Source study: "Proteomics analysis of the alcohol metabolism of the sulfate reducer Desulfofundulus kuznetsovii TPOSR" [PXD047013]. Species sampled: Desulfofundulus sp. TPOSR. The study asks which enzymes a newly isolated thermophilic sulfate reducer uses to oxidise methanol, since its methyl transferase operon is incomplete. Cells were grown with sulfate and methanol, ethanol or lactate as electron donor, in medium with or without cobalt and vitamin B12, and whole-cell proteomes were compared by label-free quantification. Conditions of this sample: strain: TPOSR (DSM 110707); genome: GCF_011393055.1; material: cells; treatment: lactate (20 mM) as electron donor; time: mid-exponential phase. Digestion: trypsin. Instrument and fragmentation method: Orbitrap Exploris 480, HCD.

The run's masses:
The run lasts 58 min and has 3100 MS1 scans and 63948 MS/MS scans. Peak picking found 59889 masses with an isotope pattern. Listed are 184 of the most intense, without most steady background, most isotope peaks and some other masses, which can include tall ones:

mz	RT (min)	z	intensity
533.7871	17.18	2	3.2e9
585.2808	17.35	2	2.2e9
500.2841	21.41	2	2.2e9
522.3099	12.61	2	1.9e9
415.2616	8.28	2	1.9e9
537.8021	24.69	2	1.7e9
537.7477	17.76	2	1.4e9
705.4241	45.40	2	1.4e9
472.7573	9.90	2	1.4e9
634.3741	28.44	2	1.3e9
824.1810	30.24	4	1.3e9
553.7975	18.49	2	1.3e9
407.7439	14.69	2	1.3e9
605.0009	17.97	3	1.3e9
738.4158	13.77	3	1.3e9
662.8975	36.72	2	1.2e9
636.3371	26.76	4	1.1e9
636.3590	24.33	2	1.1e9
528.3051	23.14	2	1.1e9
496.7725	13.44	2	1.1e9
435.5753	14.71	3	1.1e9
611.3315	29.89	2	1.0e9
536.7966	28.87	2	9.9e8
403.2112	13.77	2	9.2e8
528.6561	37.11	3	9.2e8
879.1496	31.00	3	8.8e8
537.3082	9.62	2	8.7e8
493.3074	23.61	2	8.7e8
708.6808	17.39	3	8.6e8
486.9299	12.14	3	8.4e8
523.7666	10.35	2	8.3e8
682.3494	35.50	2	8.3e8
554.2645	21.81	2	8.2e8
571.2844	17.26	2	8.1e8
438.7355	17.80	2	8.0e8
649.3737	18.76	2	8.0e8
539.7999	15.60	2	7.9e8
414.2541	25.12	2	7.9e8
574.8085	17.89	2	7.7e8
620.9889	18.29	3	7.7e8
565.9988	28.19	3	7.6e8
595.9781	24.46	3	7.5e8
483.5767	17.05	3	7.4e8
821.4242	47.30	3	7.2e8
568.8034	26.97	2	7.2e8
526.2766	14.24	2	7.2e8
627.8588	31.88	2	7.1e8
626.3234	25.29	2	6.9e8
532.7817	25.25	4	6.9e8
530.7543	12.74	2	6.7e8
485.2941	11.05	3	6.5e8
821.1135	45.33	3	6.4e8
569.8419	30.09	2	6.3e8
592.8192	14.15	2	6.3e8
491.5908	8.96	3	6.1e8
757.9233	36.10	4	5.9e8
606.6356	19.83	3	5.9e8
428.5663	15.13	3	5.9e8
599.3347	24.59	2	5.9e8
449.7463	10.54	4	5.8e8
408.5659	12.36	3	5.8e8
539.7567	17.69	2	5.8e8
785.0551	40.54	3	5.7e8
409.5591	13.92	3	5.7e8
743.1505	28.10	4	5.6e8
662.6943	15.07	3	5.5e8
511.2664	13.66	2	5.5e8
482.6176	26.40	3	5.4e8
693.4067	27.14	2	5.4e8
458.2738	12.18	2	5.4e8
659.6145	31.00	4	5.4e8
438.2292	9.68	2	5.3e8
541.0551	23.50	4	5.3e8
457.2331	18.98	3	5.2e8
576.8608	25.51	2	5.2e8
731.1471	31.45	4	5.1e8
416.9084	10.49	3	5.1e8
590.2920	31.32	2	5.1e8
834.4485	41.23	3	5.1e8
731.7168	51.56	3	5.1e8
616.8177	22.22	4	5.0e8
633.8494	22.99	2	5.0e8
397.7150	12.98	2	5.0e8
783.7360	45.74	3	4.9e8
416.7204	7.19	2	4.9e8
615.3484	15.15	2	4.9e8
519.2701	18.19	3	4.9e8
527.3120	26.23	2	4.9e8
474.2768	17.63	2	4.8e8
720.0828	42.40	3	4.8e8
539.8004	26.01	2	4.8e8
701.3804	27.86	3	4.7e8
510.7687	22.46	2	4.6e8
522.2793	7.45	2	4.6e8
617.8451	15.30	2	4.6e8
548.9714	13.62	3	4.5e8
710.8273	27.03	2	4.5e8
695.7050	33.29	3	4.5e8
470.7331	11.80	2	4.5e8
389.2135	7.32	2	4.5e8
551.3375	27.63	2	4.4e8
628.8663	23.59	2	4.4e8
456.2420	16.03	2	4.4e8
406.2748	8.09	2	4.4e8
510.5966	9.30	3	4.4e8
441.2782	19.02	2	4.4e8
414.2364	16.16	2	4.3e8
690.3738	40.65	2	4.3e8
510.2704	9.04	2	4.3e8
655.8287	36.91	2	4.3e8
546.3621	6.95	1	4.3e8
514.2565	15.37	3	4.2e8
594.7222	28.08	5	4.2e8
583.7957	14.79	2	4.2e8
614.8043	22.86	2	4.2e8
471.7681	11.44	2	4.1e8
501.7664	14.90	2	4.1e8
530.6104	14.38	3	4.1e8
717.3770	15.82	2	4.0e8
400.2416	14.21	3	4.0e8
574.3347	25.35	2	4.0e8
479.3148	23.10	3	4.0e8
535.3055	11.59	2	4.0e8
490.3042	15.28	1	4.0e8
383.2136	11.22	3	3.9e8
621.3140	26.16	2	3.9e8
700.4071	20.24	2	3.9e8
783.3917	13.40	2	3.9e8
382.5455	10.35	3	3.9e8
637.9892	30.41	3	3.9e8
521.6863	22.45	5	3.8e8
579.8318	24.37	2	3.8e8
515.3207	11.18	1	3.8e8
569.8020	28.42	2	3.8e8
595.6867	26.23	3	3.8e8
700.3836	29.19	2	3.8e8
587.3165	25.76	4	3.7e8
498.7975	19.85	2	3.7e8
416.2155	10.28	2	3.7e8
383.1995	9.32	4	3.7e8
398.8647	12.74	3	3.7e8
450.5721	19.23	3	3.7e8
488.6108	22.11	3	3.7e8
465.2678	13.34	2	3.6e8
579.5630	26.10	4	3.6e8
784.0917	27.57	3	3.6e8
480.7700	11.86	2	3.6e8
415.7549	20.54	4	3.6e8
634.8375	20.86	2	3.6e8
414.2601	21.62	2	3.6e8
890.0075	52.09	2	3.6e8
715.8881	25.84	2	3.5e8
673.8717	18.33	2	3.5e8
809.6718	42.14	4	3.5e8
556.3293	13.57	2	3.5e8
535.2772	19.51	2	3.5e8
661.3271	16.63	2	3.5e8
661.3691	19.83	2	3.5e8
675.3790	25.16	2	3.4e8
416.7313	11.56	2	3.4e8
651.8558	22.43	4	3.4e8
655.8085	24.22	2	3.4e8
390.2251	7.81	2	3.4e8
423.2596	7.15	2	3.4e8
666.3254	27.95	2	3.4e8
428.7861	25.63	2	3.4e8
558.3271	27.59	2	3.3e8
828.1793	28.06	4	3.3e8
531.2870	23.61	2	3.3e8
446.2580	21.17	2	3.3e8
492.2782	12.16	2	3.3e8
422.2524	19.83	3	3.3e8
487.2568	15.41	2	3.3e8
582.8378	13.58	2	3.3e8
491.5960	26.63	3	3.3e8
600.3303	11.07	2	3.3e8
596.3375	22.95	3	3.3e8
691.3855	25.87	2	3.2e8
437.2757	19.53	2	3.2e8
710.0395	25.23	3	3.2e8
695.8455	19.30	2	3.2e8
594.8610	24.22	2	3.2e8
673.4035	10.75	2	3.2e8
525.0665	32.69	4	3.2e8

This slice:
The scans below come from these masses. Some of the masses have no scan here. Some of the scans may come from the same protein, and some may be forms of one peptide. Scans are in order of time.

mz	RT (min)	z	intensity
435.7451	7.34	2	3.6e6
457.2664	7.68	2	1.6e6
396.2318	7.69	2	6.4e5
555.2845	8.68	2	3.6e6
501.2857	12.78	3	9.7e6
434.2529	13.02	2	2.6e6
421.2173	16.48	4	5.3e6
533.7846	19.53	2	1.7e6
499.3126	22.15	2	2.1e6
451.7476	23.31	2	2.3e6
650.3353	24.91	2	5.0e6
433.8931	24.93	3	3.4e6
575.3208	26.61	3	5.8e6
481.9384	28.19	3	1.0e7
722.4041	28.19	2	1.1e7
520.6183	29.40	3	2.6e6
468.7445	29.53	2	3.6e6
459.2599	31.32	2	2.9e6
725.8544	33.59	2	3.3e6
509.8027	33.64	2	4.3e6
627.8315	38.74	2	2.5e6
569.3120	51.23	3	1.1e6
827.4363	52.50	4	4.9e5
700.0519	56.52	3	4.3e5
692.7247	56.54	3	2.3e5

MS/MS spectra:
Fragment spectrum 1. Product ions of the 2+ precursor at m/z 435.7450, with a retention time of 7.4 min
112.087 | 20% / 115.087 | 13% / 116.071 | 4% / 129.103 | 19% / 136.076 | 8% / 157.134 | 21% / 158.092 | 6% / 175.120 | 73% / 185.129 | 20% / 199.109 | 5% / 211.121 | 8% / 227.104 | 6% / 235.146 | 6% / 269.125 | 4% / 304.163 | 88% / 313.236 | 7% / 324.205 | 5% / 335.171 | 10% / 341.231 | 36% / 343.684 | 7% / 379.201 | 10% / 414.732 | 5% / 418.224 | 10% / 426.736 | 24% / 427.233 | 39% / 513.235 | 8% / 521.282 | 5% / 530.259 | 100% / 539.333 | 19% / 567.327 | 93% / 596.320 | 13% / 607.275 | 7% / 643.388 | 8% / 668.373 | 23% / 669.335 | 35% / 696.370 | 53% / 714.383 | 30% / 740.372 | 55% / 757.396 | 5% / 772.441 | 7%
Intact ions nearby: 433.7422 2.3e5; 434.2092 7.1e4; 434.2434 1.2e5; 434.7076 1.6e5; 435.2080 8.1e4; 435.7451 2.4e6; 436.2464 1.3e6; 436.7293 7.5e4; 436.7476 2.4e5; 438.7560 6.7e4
Fragment matches: y1+ +R = 175.120, y2+ +E = 304.163, y4+ +PE = 530.259, y5++ +R = 343.684, y6+ +A = 757.396, y6++ = 379.201, b2+ +LA = 185.129, b3+ +R = 341.231, b5+ +PE = 567.327, b6+ +E = 696.370, y1-NH3+ = 158.092, y4-NH3+ = 513.235, y5-NH3+ = 669.335, y5-NH3++ = 335.171, y6-NH3+ = 740.372, b3-NH3+ = 324.205, a2+ = 157.134, a3+ = 313.236, a5+ = 539.333, a6+ = 668.373, p-H2O++ = 426.736, p-NH3++ = 427.233, int PE-CO = 199.109, int PE = 227.104, immonium R-NH3 = 112.087
Possible sequences:
1) LARPEER [fairly high]
Source protein: Adenine-specific DNA methylase, contains a Zn-ribbon domain (SAMN02745219_00716, A0A1M6CPJ4, Desulfofundulus thermosubterraneus)

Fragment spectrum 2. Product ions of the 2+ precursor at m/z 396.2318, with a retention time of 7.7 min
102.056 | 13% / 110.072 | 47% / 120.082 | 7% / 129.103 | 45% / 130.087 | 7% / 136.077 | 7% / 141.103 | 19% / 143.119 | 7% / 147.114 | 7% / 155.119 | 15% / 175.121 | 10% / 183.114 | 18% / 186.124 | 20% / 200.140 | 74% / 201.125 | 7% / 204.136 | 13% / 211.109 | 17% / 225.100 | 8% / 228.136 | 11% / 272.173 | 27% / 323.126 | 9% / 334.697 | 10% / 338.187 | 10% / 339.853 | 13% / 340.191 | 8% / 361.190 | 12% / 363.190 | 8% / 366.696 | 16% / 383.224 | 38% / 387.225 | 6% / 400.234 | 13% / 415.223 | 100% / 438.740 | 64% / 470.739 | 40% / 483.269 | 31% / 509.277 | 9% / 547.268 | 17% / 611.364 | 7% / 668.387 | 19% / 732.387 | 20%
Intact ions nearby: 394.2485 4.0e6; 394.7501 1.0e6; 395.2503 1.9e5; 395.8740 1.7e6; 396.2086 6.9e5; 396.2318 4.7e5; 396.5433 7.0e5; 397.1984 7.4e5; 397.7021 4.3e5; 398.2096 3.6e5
Fragment matches: nothing assigned
Possible sequences: no peptide assigned

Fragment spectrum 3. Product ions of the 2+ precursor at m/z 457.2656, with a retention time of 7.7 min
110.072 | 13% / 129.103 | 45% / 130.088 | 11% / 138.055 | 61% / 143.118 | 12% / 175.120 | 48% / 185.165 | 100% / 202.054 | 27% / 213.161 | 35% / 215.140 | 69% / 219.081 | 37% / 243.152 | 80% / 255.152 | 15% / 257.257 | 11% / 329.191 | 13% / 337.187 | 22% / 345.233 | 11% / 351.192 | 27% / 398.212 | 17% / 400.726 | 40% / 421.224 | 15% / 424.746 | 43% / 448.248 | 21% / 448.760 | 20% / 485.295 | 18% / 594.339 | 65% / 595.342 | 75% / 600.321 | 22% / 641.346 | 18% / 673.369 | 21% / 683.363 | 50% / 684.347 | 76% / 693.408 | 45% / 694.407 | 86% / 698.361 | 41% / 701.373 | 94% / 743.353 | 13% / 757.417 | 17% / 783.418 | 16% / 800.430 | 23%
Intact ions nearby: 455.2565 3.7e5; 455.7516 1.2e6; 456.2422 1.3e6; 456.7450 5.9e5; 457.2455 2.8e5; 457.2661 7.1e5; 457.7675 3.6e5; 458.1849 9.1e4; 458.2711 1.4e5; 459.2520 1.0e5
Fragment matches: y1+ +R = 175.120, y4+ +GRP = 485.295, y4++ = 243.152, y5+ +D = 600.321, y6+ +T = 701.373, y6++ = 351.192, y7+ +V = 800.430, y7++ = 400.726, b2+ +IV = 213.161, y6-H2O+ = 683.363, y6-NH3+ = 684.347, y7-NH3+ = 783.418, a2+ = 185.165, p-NH3++ = 448.760
Possible sequences:
1) IVTDGRPR [high]
Source protein: Adenine-specific DNA methylase, contains a Zn-ribbon domain (SAMN02745219_00716, A0A1M6CPJ4, Desulfofundulus thermosubterraneus)

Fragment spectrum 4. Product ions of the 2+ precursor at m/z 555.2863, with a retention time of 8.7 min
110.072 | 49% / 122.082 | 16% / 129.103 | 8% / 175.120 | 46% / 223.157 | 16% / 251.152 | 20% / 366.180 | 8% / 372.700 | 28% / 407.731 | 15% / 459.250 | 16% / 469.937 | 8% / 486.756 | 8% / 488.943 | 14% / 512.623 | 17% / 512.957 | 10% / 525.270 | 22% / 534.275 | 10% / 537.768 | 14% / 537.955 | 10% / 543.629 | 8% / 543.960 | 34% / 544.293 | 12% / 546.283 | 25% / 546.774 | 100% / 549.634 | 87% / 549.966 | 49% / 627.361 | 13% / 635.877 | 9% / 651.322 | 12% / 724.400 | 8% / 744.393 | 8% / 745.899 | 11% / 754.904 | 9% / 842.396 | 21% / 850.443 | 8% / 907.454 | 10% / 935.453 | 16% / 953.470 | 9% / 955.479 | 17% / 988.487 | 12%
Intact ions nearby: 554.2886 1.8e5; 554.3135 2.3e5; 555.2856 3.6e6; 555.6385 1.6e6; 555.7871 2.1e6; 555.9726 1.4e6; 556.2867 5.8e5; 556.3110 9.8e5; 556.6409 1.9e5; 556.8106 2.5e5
Fragment matches: y1+ +R = 175.120, y3+ +HF = 459.250, y5+ +RE = 744.393, y5++ = 372.700, y7++ +LD = 486.756, b2+ +HL = 251.152, b3+ +D = 366.180, b5+ +RE = 651.322, b7+ +HF = 935.453, y6-NH3+ = 842.396, y7-NH3+ = 955.479, a2+ = 223.157, a7+ = 907.454, p-H2O++ = 546.283, p-NH3++ = 546.774, immonium H = 110.072
Possible sequences:
1) HLDREHFR [high]
Source protein: a variant or close relative of DNA replication and repair protein RadC (SAMN02745219_01495, A0A1M6FJS8, Desulfofundulus thermosubterraneus)

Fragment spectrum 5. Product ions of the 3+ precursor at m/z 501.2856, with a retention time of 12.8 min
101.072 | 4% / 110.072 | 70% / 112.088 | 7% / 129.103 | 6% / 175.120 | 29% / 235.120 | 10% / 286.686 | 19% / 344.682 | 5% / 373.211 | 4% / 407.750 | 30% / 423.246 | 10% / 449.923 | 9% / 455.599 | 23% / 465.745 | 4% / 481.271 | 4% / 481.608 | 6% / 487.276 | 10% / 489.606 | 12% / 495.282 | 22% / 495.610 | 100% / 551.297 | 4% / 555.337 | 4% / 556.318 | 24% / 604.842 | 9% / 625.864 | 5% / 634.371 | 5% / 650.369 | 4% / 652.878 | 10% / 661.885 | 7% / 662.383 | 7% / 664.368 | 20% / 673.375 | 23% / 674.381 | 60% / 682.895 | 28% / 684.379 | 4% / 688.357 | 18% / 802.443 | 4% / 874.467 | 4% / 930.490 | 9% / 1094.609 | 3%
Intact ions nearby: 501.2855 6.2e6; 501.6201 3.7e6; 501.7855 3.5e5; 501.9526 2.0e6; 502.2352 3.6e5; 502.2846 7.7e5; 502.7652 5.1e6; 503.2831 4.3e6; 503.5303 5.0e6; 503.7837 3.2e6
Fragment matches: y1+ +R = 175.120, y10++ = 556.318, y11++ +R = 634.371, y11+++ = 423.246, y12++ +P = 682.895, y12+++ = 455.599, b2+ +HP = 235.120, b12++ = 664.368, y6-NH3+ = 684.379, y10-NH3+ = 1094.609, y12-NH3++ = 674.381, b3-H2O+ = 373.211, p-H2O+++ = 495.282, p-NH3+++ = 495.610, immonium H = 110.072, immonium R-NH3 = 112.088
Possible sequences:
1) HPRELPAAVERAR [fairly high]
Source protein: CoA protein activase (GFC01_12040, A0A6N7IU48, Desulfofundulus thermobenzoicus)

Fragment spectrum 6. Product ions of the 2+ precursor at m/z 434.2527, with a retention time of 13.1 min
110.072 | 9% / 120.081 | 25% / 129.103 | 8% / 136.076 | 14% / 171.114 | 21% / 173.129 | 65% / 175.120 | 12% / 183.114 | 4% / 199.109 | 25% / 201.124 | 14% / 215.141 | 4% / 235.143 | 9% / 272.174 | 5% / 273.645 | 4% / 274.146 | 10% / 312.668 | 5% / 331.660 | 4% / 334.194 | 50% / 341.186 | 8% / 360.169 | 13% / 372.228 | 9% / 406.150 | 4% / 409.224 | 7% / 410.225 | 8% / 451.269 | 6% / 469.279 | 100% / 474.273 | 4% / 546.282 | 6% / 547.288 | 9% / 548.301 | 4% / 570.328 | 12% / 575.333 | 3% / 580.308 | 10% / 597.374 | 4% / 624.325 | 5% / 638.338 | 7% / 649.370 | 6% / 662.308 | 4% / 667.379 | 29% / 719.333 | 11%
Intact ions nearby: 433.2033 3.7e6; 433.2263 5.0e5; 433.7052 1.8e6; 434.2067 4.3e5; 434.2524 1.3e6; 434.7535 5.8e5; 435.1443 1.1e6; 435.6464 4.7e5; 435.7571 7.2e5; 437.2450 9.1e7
Fragment matches: y4+ = 372.228, y5+ +P = 469.279, y5++ = 235.143, y6+ +T = 570.328, y7+ +P = 667.379, y7++ = 334.194, b2+ +SI = 201.124, y1-H2O+ = 129.103, y7-H2O+ = 649.370, b2-H2O+ = 183.114, a2+ = 173.129, int PT-CO = 171.114, int PT = 199.109
Possible sequences:
1) SIPTPPAGK [high]
Source protein: Endonuclease, Uma2 family (Restriction endonuclease fold) (SAMN02745219_00578, A0A1M6C341, Desulfofundulus thermosubterraneus)

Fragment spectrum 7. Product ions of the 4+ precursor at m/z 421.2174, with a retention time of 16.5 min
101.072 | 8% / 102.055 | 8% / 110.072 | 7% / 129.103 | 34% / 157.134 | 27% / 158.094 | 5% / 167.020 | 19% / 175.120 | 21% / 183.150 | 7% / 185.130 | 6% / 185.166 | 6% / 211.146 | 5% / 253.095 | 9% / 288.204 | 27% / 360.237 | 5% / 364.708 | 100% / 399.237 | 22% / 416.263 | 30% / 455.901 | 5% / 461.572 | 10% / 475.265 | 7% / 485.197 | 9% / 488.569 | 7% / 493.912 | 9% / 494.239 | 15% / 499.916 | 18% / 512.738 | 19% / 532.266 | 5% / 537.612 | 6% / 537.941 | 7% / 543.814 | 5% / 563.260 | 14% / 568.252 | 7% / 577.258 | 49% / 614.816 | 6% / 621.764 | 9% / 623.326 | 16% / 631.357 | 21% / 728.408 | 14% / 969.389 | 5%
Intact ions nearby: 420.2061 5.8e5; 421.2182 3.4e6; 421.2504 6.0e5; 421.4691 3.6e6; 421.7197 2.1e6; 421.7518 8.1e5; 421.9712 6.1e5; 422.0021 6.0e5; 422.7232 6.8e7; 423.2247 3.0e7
Fragment matches: y1+ +R = 175.120, y2+ +I = 288.204, y3+ +Q = 416.263, y10++ = 623.326, y11+++ +H = 461.572, y12+++ +D = 499.916, y13+++ +I = 537.612, b2+ +AI = 185.130, b9++ = 512.738, b10++ +E = 577.258, y1-NH3+ = 158.094, y3-NH3+ = 399.237, y10-NH3++ = 614.816, b10-H2O++ = 568.252, a2+ = 157.134, int DH = 253.095, immonium Q = 101.072, immonium E = 102.055, immonium H = 110.072, y13+++ iso1 = 537.941
Possible sequences:
1) AIDHNMRGEELQIR [high]
Source protein: 4Fe-4S dicluster domain-containing protein (SAMN02745219_03545, A0A1M6MWH4, Desulfofundulus thermosubterraneus)

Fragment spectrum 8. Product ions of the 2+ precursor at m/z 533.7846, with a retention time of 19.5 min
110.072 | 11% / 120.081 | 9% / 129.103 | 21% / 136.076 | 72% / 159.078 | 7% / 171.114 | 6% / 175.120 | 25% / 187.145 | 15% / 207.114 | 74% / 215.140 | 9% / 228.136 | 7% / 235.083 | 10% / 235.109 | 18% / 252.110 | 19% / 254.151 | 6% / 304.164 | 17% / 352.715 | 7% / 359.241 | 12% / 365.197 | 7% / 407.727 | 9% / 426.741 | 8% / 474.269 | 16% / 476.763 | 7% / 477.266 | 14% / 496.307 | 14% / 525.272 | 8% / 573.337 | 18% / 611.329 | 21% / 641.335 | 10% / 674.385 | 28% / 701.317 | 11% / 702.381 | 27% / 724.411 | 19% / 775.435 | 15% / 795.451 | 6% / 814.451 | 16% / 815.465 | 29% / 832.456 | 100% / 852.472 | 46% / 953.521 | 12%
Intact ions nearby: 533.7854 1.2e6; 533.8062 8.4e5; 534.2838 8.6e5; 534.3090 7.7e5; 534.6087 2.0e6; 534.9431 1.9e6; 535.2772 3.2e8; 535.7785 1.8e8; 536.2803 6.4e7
Fragment matches: y1+ +R = 175.120, y3+ +AL = 359.241, y4+ +D = 474.269, y5+ +V = 573.337, y6+ +T = 674.385, y7+ +T = 775.435, y8+ +G = 832.456, b2+ +AY = 235.109, y8-H2O+ = 814.451, y8-H2O++ = 407.727, a2+ = 207.114, p-NH3++ = 525.272, int GT = 159.078, immonium Y = 136.076
Possible sequences:
1) AYGTTVDALR [high]
Source protein: LysM domain-containing protein (SAMN02745219_03396, A0A1M6MCB6, Desulfofundulus thermosubterraneus)

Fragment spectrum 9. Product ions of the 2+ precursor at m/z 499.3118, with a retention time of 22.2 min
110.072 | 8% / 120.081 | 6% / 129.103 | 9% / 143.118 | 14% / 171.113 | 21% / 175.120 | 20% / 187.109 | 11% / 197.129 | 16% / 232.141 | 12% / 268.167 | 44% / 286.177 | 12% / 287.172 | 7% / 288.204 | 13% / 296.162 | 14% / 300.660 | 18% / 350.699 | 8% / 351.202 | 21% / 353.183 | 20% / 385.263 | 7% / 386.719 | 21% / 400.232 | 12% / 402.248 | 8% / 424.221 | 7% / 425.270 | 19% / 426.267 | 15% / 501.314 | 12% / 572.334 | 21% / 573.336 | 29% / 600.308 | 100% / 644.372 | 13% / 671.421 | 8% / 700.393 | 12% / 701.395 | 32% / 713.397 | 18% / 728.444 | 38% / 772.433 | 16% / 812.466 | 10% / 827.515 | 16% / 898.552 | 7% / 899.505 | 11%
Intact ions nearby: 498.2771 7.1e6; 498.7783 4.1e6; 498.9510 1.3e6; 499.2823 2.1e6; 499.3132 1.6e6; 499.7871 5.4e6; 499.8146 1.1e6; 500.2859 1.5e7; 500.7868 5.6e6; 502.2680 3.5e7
Fragment matches: y1+ +R = 175.120, y3+ +LN = 402.248, y4+ +V = 501.314, y6+ +AV = 671.421, y7+ +G = 728.444, y8+ +V = 827.515, y9+ +A = 898.552, b2+ +VA = 171.113, a2+ = 143.118
Possible sequences:
1) VAVGAVVLNR [high]
Source protein: LysM domain-containing protein (SAMN02745219_03396, A0A1M6MCB6, Desulfofundulus thermosubterraneus)

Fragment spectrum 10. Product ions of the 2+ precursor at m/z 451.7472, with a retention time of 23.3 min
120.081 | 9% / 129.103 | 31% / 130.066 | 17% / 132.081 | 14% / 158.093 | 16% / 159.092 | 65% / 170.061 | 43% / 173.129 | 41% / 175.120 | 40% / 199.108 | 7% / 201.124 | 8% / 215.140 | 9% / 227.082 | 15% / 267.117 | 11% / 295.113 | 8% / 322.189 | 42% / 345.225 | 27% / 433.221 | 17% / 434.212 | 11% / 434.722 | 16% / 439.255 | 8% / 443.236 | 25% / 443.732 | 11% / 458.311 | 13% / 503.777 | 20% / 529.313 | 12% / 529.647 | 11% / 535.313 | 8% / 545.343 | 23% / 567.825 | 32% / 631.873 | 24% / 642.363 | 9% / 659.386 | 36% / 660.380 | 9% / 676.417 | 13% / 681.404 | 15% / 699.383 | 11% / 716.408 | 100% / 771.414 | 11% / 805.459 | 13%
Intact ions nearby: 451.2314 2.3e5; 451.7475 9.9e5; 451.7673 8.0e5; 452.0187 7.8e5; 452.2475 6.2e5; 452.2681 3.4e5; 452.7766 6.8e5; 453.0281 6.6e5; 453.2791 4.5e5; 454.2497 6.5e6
Fragment matches: y1+ +R = 175.120, y3+ +GI = 345.225, y4+ +L = 458.311, y5+ +S = 545.343, y6+ +N = 659.386, y7+ +G = 716.408, y1-NH3+ = 158.093, y6-NH3+ = 642.363, y7-NH3+ = 699.383, p-NH3++ = 443.236, int SL-CO = 173.129, int SL = 201.124, immonium W = 159.092
Possible sequences:
1) WGNSLGIR [high]
Source protein: Antitoxin MazE (SAMN02745219_00328, A0A1M6B7I5, Desulfofundulus thermosubterraneus)

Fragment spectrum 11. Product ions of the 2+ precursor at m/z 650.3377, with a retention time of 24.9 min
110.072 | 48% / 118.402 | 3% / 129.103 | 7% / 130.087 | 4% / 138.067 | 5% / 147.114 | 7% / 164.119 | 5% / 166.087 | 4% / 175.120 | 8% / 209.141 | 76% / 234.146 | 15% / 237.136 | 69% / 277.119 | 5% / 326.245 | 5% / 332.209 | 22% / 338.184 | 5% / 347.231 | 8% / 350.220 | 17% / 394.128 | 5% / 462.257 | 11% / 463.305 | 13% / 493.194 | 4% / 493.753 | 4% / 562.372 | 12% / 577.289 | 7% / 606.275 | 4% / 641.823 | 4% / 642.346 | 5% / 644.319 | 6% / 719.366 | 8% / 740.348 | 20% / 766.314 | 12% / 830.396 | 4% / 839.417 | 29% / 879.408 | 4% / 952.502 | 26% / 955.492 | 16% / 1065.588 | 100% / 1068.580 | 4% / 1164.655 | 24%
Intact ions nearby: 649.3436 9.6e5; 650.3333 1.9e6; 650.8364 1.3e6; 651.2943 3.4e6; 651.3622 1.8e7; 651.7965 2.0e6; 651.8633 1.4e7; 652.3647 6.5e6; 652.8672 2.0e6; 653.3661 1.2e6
Fragment matches: y1+ +R = 175.120, y5+ = 644.319, y6+ +W = 830.396, y7++ +R = 493.753, p-NH3++ = 641.823
Possible sequences:
1) LAERWPGWER [fairly high]
Source protein: Adenine-specific DNA methylase, contains a Zn-ribbon domain (SAMN02745219_00716, A0A1M6CPJ4, Desulfofundulus thermosubterraneus)

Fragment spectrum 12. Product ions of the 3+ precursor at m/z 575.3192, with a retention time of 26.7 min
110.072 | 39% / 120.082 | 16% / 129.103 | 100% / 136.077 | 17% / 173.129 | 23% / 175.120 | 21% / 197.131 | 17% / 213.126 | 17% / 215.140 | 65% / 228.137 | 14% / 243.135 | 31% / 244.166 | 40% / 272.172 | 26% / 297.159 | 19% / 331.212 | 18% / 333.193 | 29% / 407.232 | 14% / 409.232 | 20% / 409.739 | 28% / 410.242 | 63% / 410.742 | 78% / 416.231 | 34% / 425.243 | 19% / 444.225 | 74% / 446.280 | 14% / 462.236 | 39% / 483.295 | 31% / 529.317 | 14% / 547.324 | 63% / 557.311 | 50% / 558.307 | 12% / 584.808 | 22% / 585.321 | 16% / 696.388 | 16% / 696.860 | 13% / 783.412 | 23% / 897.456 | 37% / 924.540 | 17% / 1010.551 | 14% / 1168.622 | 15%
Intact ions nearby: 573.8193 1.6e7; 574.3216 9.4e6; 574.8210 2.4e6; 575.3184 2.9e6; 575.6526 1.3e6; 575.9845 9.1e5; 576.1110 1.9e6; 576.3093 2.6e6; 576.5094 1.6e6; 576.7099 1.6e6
Fragment matches: y1+ +R = 175.120, y2+ +P = 272.172, y3+ +H = 409.232, y6+ +STV = 696.388, y7+ +S = 783.412, y8+ +N = 897.456, y9+ +L = 1010.551, y11+ +GT = 1168.622, y11++ = 584.808, b2+ +EI = 243.135, b4-H2O+ = 425.243, a2+ = 215.140, immonium H = 110.072
Possible sequences:
1) EIISIGTLNSSTVHPR [high]
Source protein: DNA replication and repair protein RadC (SAMN02745219_01495, A0A1M6FJS8, Desulfofundulus thermosubterraneus)

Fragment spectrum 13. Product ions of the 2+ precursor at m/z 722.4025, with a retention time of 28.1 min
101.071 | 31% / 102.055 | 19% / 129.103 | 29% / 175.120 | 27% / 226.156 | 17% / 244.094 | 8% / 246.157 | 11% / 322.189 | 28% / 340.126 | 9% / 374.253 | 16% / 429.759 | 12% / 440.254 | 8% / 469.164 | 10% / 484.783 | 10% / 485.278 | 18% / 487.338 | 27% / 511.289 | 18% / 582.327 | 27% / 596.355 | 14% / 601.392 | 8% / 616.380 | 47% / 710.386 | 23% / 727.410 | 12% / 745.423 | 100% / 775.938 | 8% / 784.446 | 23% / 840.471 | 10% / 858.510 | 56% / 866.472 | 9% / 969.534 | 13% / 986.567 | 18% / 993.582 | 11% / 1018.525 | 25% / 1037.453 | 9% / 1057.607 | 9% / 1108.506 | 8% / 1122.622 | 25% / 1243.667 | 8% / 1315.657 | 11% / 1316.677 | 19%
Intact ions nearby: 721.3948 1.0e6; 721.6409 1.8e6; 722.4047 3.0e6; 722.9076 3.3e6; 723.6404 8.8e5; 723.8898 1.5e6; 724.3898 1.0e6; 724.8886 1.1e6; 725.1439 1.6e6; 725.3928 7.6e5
Fragment matches: y1+ +R = 175.120, y2+ +F = 322.189, y8+ = 1018.525, b9+ = 993.582, b10+ +E = 1122.622, immonium E = 102.055
Possible sequences:
1) GIVRPELVEEFR [fairly high]
Source protein: Radical SAM core domain-containing protein (SAMN02745219_00865, A0A1M6D8U2, Desulfofundulus thermosubterraneus)

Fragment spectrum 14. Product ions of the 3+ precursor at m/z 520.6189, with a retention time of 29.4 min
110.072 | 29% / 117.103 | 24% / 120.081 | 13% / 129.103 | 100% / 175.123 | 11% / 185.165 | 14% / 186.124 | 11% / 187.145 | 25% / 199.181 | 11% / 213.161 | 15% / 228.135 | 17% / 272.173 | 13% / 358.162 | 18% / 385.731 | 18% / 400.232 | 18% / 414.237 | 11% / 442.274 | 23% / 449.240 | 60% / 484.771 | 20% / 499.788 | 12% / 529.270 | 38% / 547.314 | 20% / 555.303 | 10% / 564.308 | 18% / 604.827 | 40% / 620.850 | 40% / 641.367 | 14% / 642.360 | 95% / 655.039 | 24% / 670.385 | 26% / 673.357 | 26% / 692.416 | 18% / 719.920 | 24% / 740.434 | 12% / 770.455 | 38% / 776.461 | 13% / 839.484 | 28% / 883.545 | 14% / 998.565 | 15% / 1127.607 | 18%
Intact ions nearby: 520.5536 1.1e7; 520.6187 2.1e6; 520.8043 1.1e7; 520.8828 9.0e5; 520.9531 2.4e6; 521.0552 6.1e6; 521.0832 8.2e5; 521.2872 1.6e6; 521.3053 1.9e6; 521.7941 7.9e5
Fragment matches: y8++ = 547.314, y9++ +D = 604.827, y10++ +H = 673.357, y10+++ = 449.240, y6-H2O++ = 400.232, a2+ = 187.145, immonium H = 110.072, immonium F = 120.081
Possible sequences:
1) TLHDLYPELFRR [fairly high]
Source protein: Adenine-specific DNA methylase, contains a Zn-ribbon domain (SAMN02745219_00716, A0A1M6CPJ4, Desulfofundulus thermosubterraneus)
Likely co-fragmented peptide: VQDGKIVVLEDLKLEQPR [z=4] - b2+ = 228.135, y2+ = 272.173, y4+ = 529.270, y5+ = 642.360, b7+ = 740.434, y6+ = 770.455, y8+ = 998.565, y9+ = 1127.607

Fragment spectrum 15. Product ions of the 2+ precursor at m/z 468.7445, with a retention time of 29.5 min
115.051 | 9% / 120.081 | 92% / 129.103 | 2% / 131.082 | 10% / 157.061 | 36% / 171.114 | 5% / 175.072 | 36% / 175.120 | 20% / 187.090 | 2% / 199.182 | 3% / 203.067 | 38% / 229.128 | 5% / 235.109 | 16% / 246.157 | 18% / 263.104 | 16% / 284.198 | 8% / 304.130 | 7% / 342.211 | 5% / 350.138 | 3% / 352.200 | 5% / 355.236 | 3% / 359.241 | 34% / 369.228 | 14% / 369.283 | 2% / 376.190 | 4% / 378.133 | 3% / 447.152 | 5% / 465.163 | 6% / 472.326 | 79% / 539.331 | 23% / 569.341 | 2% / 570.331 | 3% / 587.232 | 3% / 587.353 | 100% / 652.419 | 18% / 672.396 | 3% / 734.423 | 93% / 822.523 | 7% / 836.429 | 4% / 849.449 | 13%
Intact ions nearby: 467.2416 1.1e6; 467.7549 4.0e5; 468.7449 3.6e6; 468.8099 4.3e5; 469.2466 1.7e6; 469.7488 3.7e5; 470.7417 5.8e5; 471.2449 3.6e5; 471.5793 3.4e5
Fragment matches: y1+ +R = 175.120, y2+ +A = 246.157, y3+ +L = 359.241, y4+ +L = 472.326, y5+ +D = 587.353, y6+ +F = 734.423, y7+ +D = 849.449, b2+ +SD = 203.067, b3+ +F = 350.138, b4+ +D = 465.163, y2-NH3+ = 229.128, y3-NH3+ = 342.211, y5-H2O+ = 569.341, y5-NH3+ = 570.331, b4-H2O+ = 447.152, a2+ = 175.072, int DF-CO = 235.109, int DF = 263.104, int FDL = 376.190, int DFD = 378.133, immonium F = 120.081
Possible sequences:
1) SDFDLLAR [high]
Source protein: LysM domain-containing protein (SAMN02745219_03396, A0A1M6MCB6, Desulfofundulus thermosubterraneus)

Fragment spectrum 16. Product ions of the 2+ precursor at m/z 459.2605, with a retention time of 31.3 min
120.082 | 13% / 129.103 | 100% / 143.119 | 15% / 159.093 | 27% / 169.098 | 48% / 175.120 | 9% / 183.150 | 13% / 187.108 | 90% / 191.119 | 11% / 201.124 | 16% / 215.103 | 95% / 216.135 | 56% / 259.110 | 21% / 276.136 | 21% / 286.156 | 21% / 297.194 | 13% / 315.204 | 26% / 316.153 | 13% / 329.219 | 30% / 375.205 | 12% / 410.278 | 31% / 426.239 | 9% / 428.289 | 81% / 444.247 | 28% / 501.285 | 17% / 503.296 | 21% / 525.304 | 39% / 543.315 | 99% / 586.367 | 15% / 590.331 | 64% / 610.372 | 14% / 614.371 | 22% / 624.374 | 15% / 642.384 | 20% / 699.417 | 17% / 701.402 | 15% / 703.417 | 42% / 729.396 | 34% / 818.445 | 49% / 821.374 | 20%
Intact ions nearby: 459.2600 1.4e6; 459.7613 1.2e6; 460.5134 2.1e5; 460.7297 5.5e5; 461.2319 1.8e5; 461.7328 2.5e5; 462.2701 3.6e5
Fragment matches: y2+ +WA = 276.136, y3+ +V = 375.205, y4+ +K = 503.296, y5+ +S = 590.331, y6+ +L = 703.417, y7+ +D = 818.445, b2+ +VD = 215.103, b5+ +LSK = 543.315, b6+ +V = 642.384, b5-H2O+ = 525.304, b6-H2O+ = 624.374, a2+ = 187.108, int LS = 201.124, int SK = 216.135, int VW = 286.156, int SKV-H2O = 297.194, int SKV = 315.204, int DLS = 316.153, int LSK = 329.219, int LSKV = 428.289, int DLSK = 444.247, int SKVW = 501.285, immonium W = 159.093
Possible sequences:
1) VDLSKVWA [high]
Source protein: Endonuclease, Uma2 family (Restriction endonuclease fold) (SAMN02745219_00578, A0A1M6C341, Desulfofundulus thermosubterraneus)

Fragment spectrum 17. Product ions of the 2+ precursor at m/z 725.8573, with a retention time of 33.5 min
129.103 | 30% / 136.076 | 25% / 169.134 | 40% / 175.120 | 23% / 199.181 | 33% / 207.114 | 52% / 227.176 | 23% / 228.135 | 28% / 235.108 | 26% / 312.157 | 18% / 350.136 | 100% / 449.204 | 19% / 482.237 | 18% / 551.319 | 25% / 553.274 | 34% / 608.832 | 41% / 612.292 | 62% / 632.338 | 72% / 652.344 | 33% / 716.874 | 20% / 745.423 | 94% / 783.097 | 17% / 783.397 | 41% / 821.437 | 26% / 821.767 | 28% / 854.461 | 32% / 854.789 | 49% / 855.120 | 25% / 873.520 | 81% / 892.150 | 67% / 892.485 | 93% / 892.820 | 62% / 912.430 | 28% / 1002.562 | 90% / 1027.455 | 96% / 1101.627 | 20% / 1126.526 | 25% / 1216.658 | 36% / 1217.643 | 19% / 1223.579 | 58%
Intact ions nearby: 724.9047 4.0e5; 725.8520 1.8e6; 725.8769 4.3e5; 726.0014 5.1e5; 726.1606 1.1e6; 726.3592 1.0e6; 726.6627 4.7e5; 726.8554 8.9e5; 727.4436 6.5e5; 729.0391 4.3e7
Fragment matches: y1+ +R = 175.120, y4+ +SYG = 482.237, y5+ +A = 553.274, y6+ +V = 652.344, y8+ +EM = 912.430, y9+ +D = 1027.455, y10+ +V = 1126.526, y11+ +P = 1223.579, y11++ = 612.292, b2+ +LN = 228.135, int PVD = 312.157, immonium Y = 136.076
Possible sequences:
1) LNPVDEMVASYGR [high]
Source protein: Adenine-specific DNA methylase, contains a Zn-ribbon domain (SAMN02745219_00716, A0A1M6CPJ4, Desulfofundulus thermosubterraneus)

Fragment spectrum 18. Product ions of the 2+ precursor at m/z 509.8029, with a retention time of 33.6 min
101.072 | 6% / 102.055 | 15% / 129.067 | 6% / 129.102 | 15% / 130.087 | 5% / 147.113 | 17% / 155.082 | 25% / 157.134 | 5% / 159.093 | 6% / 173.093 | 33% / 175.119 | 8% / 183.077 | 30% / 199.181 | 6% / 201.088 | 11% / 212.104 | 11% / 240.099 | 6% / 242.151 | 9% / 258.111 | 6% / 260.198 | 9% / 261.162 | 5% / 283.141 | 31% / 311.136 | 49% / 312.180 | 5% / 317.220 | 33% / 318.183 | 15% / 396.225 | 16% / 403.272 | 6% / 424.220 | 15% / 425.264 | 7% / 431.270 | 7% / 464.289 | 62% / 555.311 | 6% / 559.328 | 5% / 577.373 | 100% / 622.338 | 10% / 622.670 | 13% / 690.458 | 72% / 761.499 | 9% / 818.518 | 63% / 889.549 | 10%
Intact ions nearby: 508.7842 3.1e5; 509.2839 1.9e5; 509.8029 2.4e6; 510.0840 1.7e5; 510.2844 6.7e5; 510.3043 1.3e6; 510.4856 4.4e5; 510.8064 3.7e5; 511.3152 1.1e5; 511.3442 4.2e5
Fragment matches: y1+ +K = 147.113, y2+ +L = 260.198, y3+ +G = 317.220, y4+ +F = 464.289, y5+ +L = 577.373, y6+ +I = 690.458, y7+ +A = 761.499, y8+ +G = 818.518, y9+ +A = 889.549, b2+ +EA = 201.088, b3+ +G = 258.111, b6+ +AIL = 555.311, y1-H2O+ = 129.102, y1-NH3+ = 130.087, b2-H2O+ = 183.077, b3-H2O+ = 240.099, b4-H2O+ = 311.136, b5-H2O+ = 424.220, a1+ = 102.055, a2+ = 173.093, int AG-CO = 101.072, int AG = 129.067, int GAI = 242.151, int LF = 261.162, int LFG = 318.183, int ILFG = 431.270
Possible sequences:
1) EAGAILFGLK [high]
Source protein: Adenine-specific DNA methylase, contains a Zn-ribbon domain (SAMN02745219_00716, A0A1M6CPJ4, Desulfofundulus thermosubterraneus)

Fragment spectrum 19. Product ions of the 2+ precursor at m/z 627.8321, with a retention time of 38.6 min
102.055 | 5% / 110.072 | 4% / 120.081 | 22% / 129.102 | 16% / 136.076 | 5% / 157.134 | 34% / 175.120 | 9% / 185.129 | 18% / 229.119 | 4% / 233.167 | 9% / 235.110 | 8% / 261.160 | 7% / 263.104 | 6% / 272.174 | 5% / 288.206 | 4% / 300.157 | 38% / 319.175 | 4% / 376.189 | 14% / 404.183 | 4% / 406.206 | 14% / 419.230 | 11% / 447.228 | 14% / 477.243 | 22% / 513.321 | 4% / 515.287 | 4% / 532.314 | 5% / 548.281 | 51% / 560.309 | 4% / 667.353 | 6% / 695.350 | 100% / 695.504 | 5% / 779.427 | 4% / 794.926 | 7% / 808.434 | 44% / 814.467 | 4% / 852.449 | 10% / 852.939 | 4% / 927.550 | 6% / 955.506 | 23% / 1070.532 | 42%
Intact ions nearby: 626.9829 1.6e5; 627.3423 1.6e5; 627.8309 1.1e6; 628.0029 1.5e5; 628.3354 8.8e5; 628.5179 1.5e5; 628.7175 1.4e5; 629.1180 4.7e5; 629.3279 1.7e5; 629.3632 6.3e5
Fragment matches: y1+ +R = 175.120, y3+ +GS = 319.175, y4+ +S = 406.206, y5+ +A = 477.243, y6+ +A = 548.281, y7+ +F = 695.350, y8+ +L = 808.434, y9+ +F = 955.506, y10+ +D = 1070.532, b2+ +AL = 185.129, b3+ +D = 300.157, b4+ +F = 447.228, b5+ +L = 560.309, a2+ = 157.134, a4+ = 419.230, a5+ = 532.314, int LD = 229.119, int FL-CO = 233.167, int DF-CO = 235.110, int FL = 261.160, int DF = 263.104, int LDF = 376.189, immonium F = 120.081
Possible sequences:
1) ALDFLFAASGSR [high]
Source protein: Radical SAM core domain-containing protein (SAMN02745219_00865, A0A1M6D8U2, Desulfofundulus thermosubterraneus)

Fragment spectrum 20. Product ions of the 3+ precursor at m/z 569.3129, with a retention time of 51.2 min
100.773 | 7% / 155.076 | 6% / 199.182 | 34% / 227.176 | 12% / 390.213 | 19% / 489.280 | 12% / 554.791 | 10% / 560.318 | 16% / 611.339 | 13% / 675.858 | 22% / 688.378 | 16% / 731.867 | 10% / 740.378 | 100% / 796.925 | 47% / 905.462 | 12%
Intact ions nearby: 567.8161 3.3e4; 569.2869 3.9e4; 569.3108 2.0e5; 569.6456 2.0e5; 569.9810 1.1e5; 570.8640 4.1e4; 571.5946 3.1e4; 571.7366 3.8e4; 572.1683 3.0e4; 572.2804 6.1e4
Fragment matches: y4+ = 390.213, y5+ +V = 489.280, y6+ +A = 560.318, y8+ +GA = 688.378, y12++ = 554.791, y13++ +L = 611.339, y14++ +E = 675.858, y15++ +E = 740.378, y16++ +L = 796.925, b2+ +IL = 227.176, b8+ = 905.462, y15-NH3++ = 731.867, a2+ = 199.182
Possible sequences:
1) ILEELADVLGAAVGASR and a sodium ion in place of a proton (+21.982 Da), position not fixed by the fragments [fairly high]
Source protein: Electron transfer flavoprotein subunit alpha/FixB family protein (GFC01_17520, A0A6N7IWT0, Desulfofundulus thermobenzoicus)

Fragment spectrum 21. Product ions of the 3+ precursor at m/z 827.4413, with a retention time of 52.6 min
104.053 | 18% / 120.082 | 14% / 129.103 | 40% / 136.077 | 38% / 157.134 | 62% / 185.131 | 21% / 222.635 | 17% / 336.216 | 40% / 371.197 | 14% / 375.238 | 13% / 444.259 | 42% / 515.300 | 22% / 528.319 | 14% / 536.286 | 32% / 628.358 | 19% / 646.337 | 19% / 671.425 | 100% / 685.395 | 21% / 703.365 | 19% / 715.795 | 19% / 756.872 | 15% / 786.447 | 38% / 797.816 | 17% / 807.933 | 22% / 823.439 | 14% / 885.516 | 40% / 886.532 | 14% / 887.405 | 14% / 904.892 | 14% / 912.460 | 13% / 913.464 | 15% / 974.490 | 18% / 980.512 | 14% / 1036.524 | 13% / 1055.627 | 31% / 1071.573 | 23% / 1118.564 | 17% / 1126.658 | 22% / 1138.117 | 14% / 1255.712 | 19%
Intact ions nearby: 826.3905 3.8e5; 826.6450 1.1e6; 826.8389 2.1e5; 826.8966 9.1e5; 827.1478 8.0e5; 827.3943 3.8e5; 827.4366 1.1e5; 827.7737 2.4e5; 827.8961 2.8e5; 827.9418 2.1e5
Fragment matches: nothing assigned
Possible sequences: no confident match

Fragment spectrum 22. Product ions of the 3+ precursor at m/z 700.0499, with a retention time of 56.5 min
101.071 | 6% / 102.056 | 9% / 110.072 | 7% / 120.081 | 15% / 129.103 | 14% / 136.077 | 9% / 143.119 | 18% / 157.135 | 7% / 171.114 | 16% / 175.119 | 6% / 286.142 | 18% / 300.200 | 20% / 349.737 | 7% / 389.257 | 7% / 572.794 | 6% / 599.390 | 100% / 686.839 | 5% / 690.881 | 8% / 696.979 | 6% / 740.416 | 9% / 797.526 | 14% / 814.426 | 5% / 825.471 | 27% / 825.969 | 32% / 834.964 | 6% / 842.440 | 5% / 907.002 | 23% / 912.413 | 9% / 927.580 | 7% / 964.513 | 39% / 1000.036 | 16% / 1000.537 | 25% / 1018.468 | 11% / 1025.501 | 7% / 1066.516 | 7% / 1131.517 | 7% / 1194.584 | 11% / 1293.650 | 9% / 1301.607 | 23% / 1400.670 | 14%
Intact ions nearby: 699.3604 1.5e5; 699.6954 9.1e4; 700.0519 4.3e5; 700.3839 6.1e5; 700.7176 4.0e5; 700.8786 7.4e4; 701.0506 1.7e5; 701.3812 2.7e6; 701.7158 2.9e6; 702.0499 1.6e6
Fragment matches: y1+ +R = 175.119, y3+ +LT = 389.257, y5+ +PL = 599.390, y5++ = 300.200, y6++ +V = 349.737, y7+ +V = 797.526, y12++ = 690.881, y13++ +V = 740.416, y15++ +GI = 825.471, y16++ +Y = 907.002, y17++ +D = 964.513, y18++ +A = 1000.036, b2+ +VA = 171.114, b3+ +D = 286.142, b9+ = 912.413, b10+ +L = 1025.501, b12+ +FE = 1301.607, b13+ +V = 1400.670, a2+ = 143.119, immonium E = 102.056, immonium F = 120.081, immonium Y = 136.077, y15++ iso1 = 825.969, y18++ iso1 = 1000.537
Possible sequences:
1) VADYGIVGDLFEVVPLLTR with a sodium ion in place of a proton (+21.982 Da); the site is not settled [fairly high]
Source protein: Electron transfer flavoprotein subunit alpha/FixB family protein (GFC01_17520, A0A6N7IWT0, Desulfofundulus thermobenzoicus)

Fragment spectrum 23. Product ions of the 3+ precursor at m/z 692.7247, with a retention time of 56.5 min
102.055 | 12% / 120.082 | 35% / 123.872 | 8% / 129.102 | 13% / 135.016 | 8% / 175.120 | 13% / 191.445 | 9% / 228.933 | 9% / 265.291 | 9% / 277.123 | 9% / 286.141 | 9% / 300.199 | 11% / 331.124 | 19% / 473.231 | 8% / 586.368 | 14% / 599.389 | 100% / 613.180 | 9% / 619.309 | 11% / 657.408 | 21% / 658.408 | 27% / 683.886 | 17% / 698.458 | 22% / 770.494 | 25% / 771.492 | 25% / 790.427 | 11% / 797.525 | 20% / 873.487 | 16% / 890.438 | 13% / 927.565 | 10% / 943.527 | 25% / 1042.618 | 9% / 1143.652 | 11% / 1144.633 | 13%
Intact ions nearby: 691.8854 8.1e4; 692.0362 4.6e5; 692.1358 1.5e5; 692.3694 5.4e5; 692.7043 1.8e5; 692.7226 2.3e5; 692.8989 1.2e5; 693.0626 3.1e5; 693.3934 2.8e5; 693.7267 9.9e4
Relative to scan 22, this peptide measures about 21.98 Da lighter. Recurring here: scan 22's b3+, y1+, y5+, y5++ and y7+. Shifted by that mass: scan 22's b9+ to 890.438.
Fragment matches: y1+ +R = 175.120, y5+ = 599.389, y5++ = 300.199, y6+ +V = 698.458, y7+ +V = 797.525, b3+ +VAD = 286.141, b6+ +YGI = 619.309, b9+ +VGD = 890.438, immonium E = 102.055, immonium F = 120.082
Possible sequences:
1) VADYGIVGDLFEVVPLLTR [fairly high]
Source protein: Electron transfer flavoprotein subunit alpha/FixB family protein (GFC01_17520, A0A6N7IWT0, Desulfofundulus thermobenzoicus)
Likely co-fragmented peptide: TNDVAGDGTTTATVLAQAIVR [z=3] - b3+ = 331.124, y5+ = 586.368, y6+ = 657.408, y7+ = 770.494

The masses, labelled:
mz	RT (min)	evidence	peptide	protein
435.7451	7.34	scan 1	LARPEER	Adenine-specific DNA methylase, contains a Zn-ribbon domain (A0A1M6CPJ4)
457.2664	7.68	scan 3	IVTDGRPR	Adenine-specific DNA methylase, contains a Zn-ribbon domain (A0A1M6CPJ4)
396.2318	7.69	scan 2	unlabelled	-
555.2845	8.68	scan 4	HLDREHFR	a variant or close relative of DNA replication and repair protein RadC (A0A1M6FJS8)
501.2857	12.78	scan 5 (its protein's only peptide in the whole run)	HPRELPAAVERAR	CoA protein activase (A0A6N7IU48) (rests on one peptide)
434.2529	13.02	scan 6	SIPTPPAGK	Endonuclease, Uma2 family (Restriction endonuclease fold) (A0A1M6C341)
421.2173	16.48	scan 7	AIDHNMRGEELQIR	4Fe-4S dicluster domain-containing protein (A0A1M6MWH4)
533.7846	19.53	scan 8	AYGTTVDALR	LysM domain-containing protein (A0A1M6MCB6)
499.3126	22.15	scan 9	VAVGAVVLNR	LysM domain-containing protein (A0A1M6MCB6)
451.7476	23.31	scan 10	WGNSLGIR	Antitoxin MazE (A0A1M6B7I5)
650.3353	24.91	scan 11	LAERWPGWER	Adenine-specific DNA methylase, contains a Zn-ribbon domain (A0A1M6CPJ4)
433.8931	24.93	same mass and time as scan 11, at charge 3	LAERWPGWER	Adenine-specific DNA methylase, contains a Zn-ribbon domain (A0A1M6CPJ4)
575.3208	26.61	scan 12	EIISIGTLNSSTVHPR	DNA replication and repair protein RadC (A0A1M6FJS8)
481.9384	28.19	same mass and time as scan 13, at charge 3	GIVRPELVEEFR	Radical SAM core domain-containing protein (A0A1M6D8U2)
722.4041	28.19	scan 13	GIVRPELVEEFR	Radical SAM core domain-containing protein (A0A1M6D8U2)
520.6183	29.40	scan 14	TLHDLYPELFRR	Adenine-specific DNA methylase, contains a Zn-ribbon domain (A0A1M6CPJ4)
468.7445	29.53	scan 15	SDFDLLAR	LysM domain-containing protein (A0A1M6MCB6)
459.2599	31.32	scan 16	VDLSKVWA	Endonuclease, Uma2 family (Restriction endonuclease fold) (A0A1M6C341)
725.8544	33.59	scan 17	LNPVDEMVASYGR	Adenine-specific DNA methylase, contains a Zn-ribbon domain (A0A1M6CPJ4)
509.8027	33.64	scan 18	EAGAILFGLK	Adenine-specific DNA methylase, contains a Zn-ribbon domain (A0A1M6CPJ4)
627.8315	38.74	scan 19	ALDFLFAASGSR	Radical SAM core domain-containing protein (A0A1M6D8U2)
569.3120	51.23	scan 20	ILEELADVLGAAVGASR and a sodium ion in place of a proton (+21.982 Da), position not fixed by the fragments	Electron transfer flavoprotein subunit alpha/FixB family protein (A0A6N7IWT0)
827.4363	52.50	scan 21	unlabelled	-
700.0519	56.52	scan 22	VADYGIVGDLFEVVPLLTR with a sodium ion in place of a proton (+21.982 Da); the site is not settled	Electron transfer flavoprotein subunit alpha/FixB family protein (A0A6N7IWT0)
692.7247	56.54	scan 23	VADYGIVGDLFEVVPLLTR	Electron transfer flavoprotein subunit alpha/FixB family protein (A0A6N7IWT0)

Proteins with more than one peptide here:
- Scans 1, 3, 11, 14, 17 and 18: 6 peptides of Adenine-specific DNA methylase, contains a Zn-ribbon domain (SAMN02745219_00716, A0A1M6CPJ4, Desulfofundulus thermosubterraneus). These scans cover residues 367-374, 493-502, 699-710, 854-866, 998-1004 and 1068-1077 of its 1077 residues.
- Scans 4 and 12: 2 peptides of DNA replication and repair protein RadC (SAMN02745219_01495, A0A1M6FJS8, Desulfofundulus thermosubterraneus) or of its close relatives.
- Scans 6 and 16: 2 peptides of Endonuclease, Uma2 family (Restriction endonuclease fold) (SAMN02745219_00578, A0A1M6C341, Desulfofundulus thermosubterraneus). These scans cover residues 2-10 and 180-187 of its 187 residues.
- Scans 8, 9 and 15: 3 peptides of LysM domain-containing protein (SAMN02745219_03396, A0A1M6MCB6, Desulfofundulus thermosubterraneus). These scans cover residues 45-54, 153-160 and 175-184 of its 271 residues.
- Scans 13 and 19: 2 peptides of Radical SAM core domain-containing protein (SAMN02745219_00865, A0A1M6D8U2, Desulfofundulus thermosubterraneus). These scans cover residues 130-141 and 376-387 of its 451 residues.
- Scans 20, 22 and 23: 2 peptides of Electron transfer flavoprotein subunit alpha/FixB family protein (GFC01_17520, A0A6N7IWT0, Desulfofundulus thermobenzoicus). These scans cover residues 224-240 and 301-319 of its 326 residues.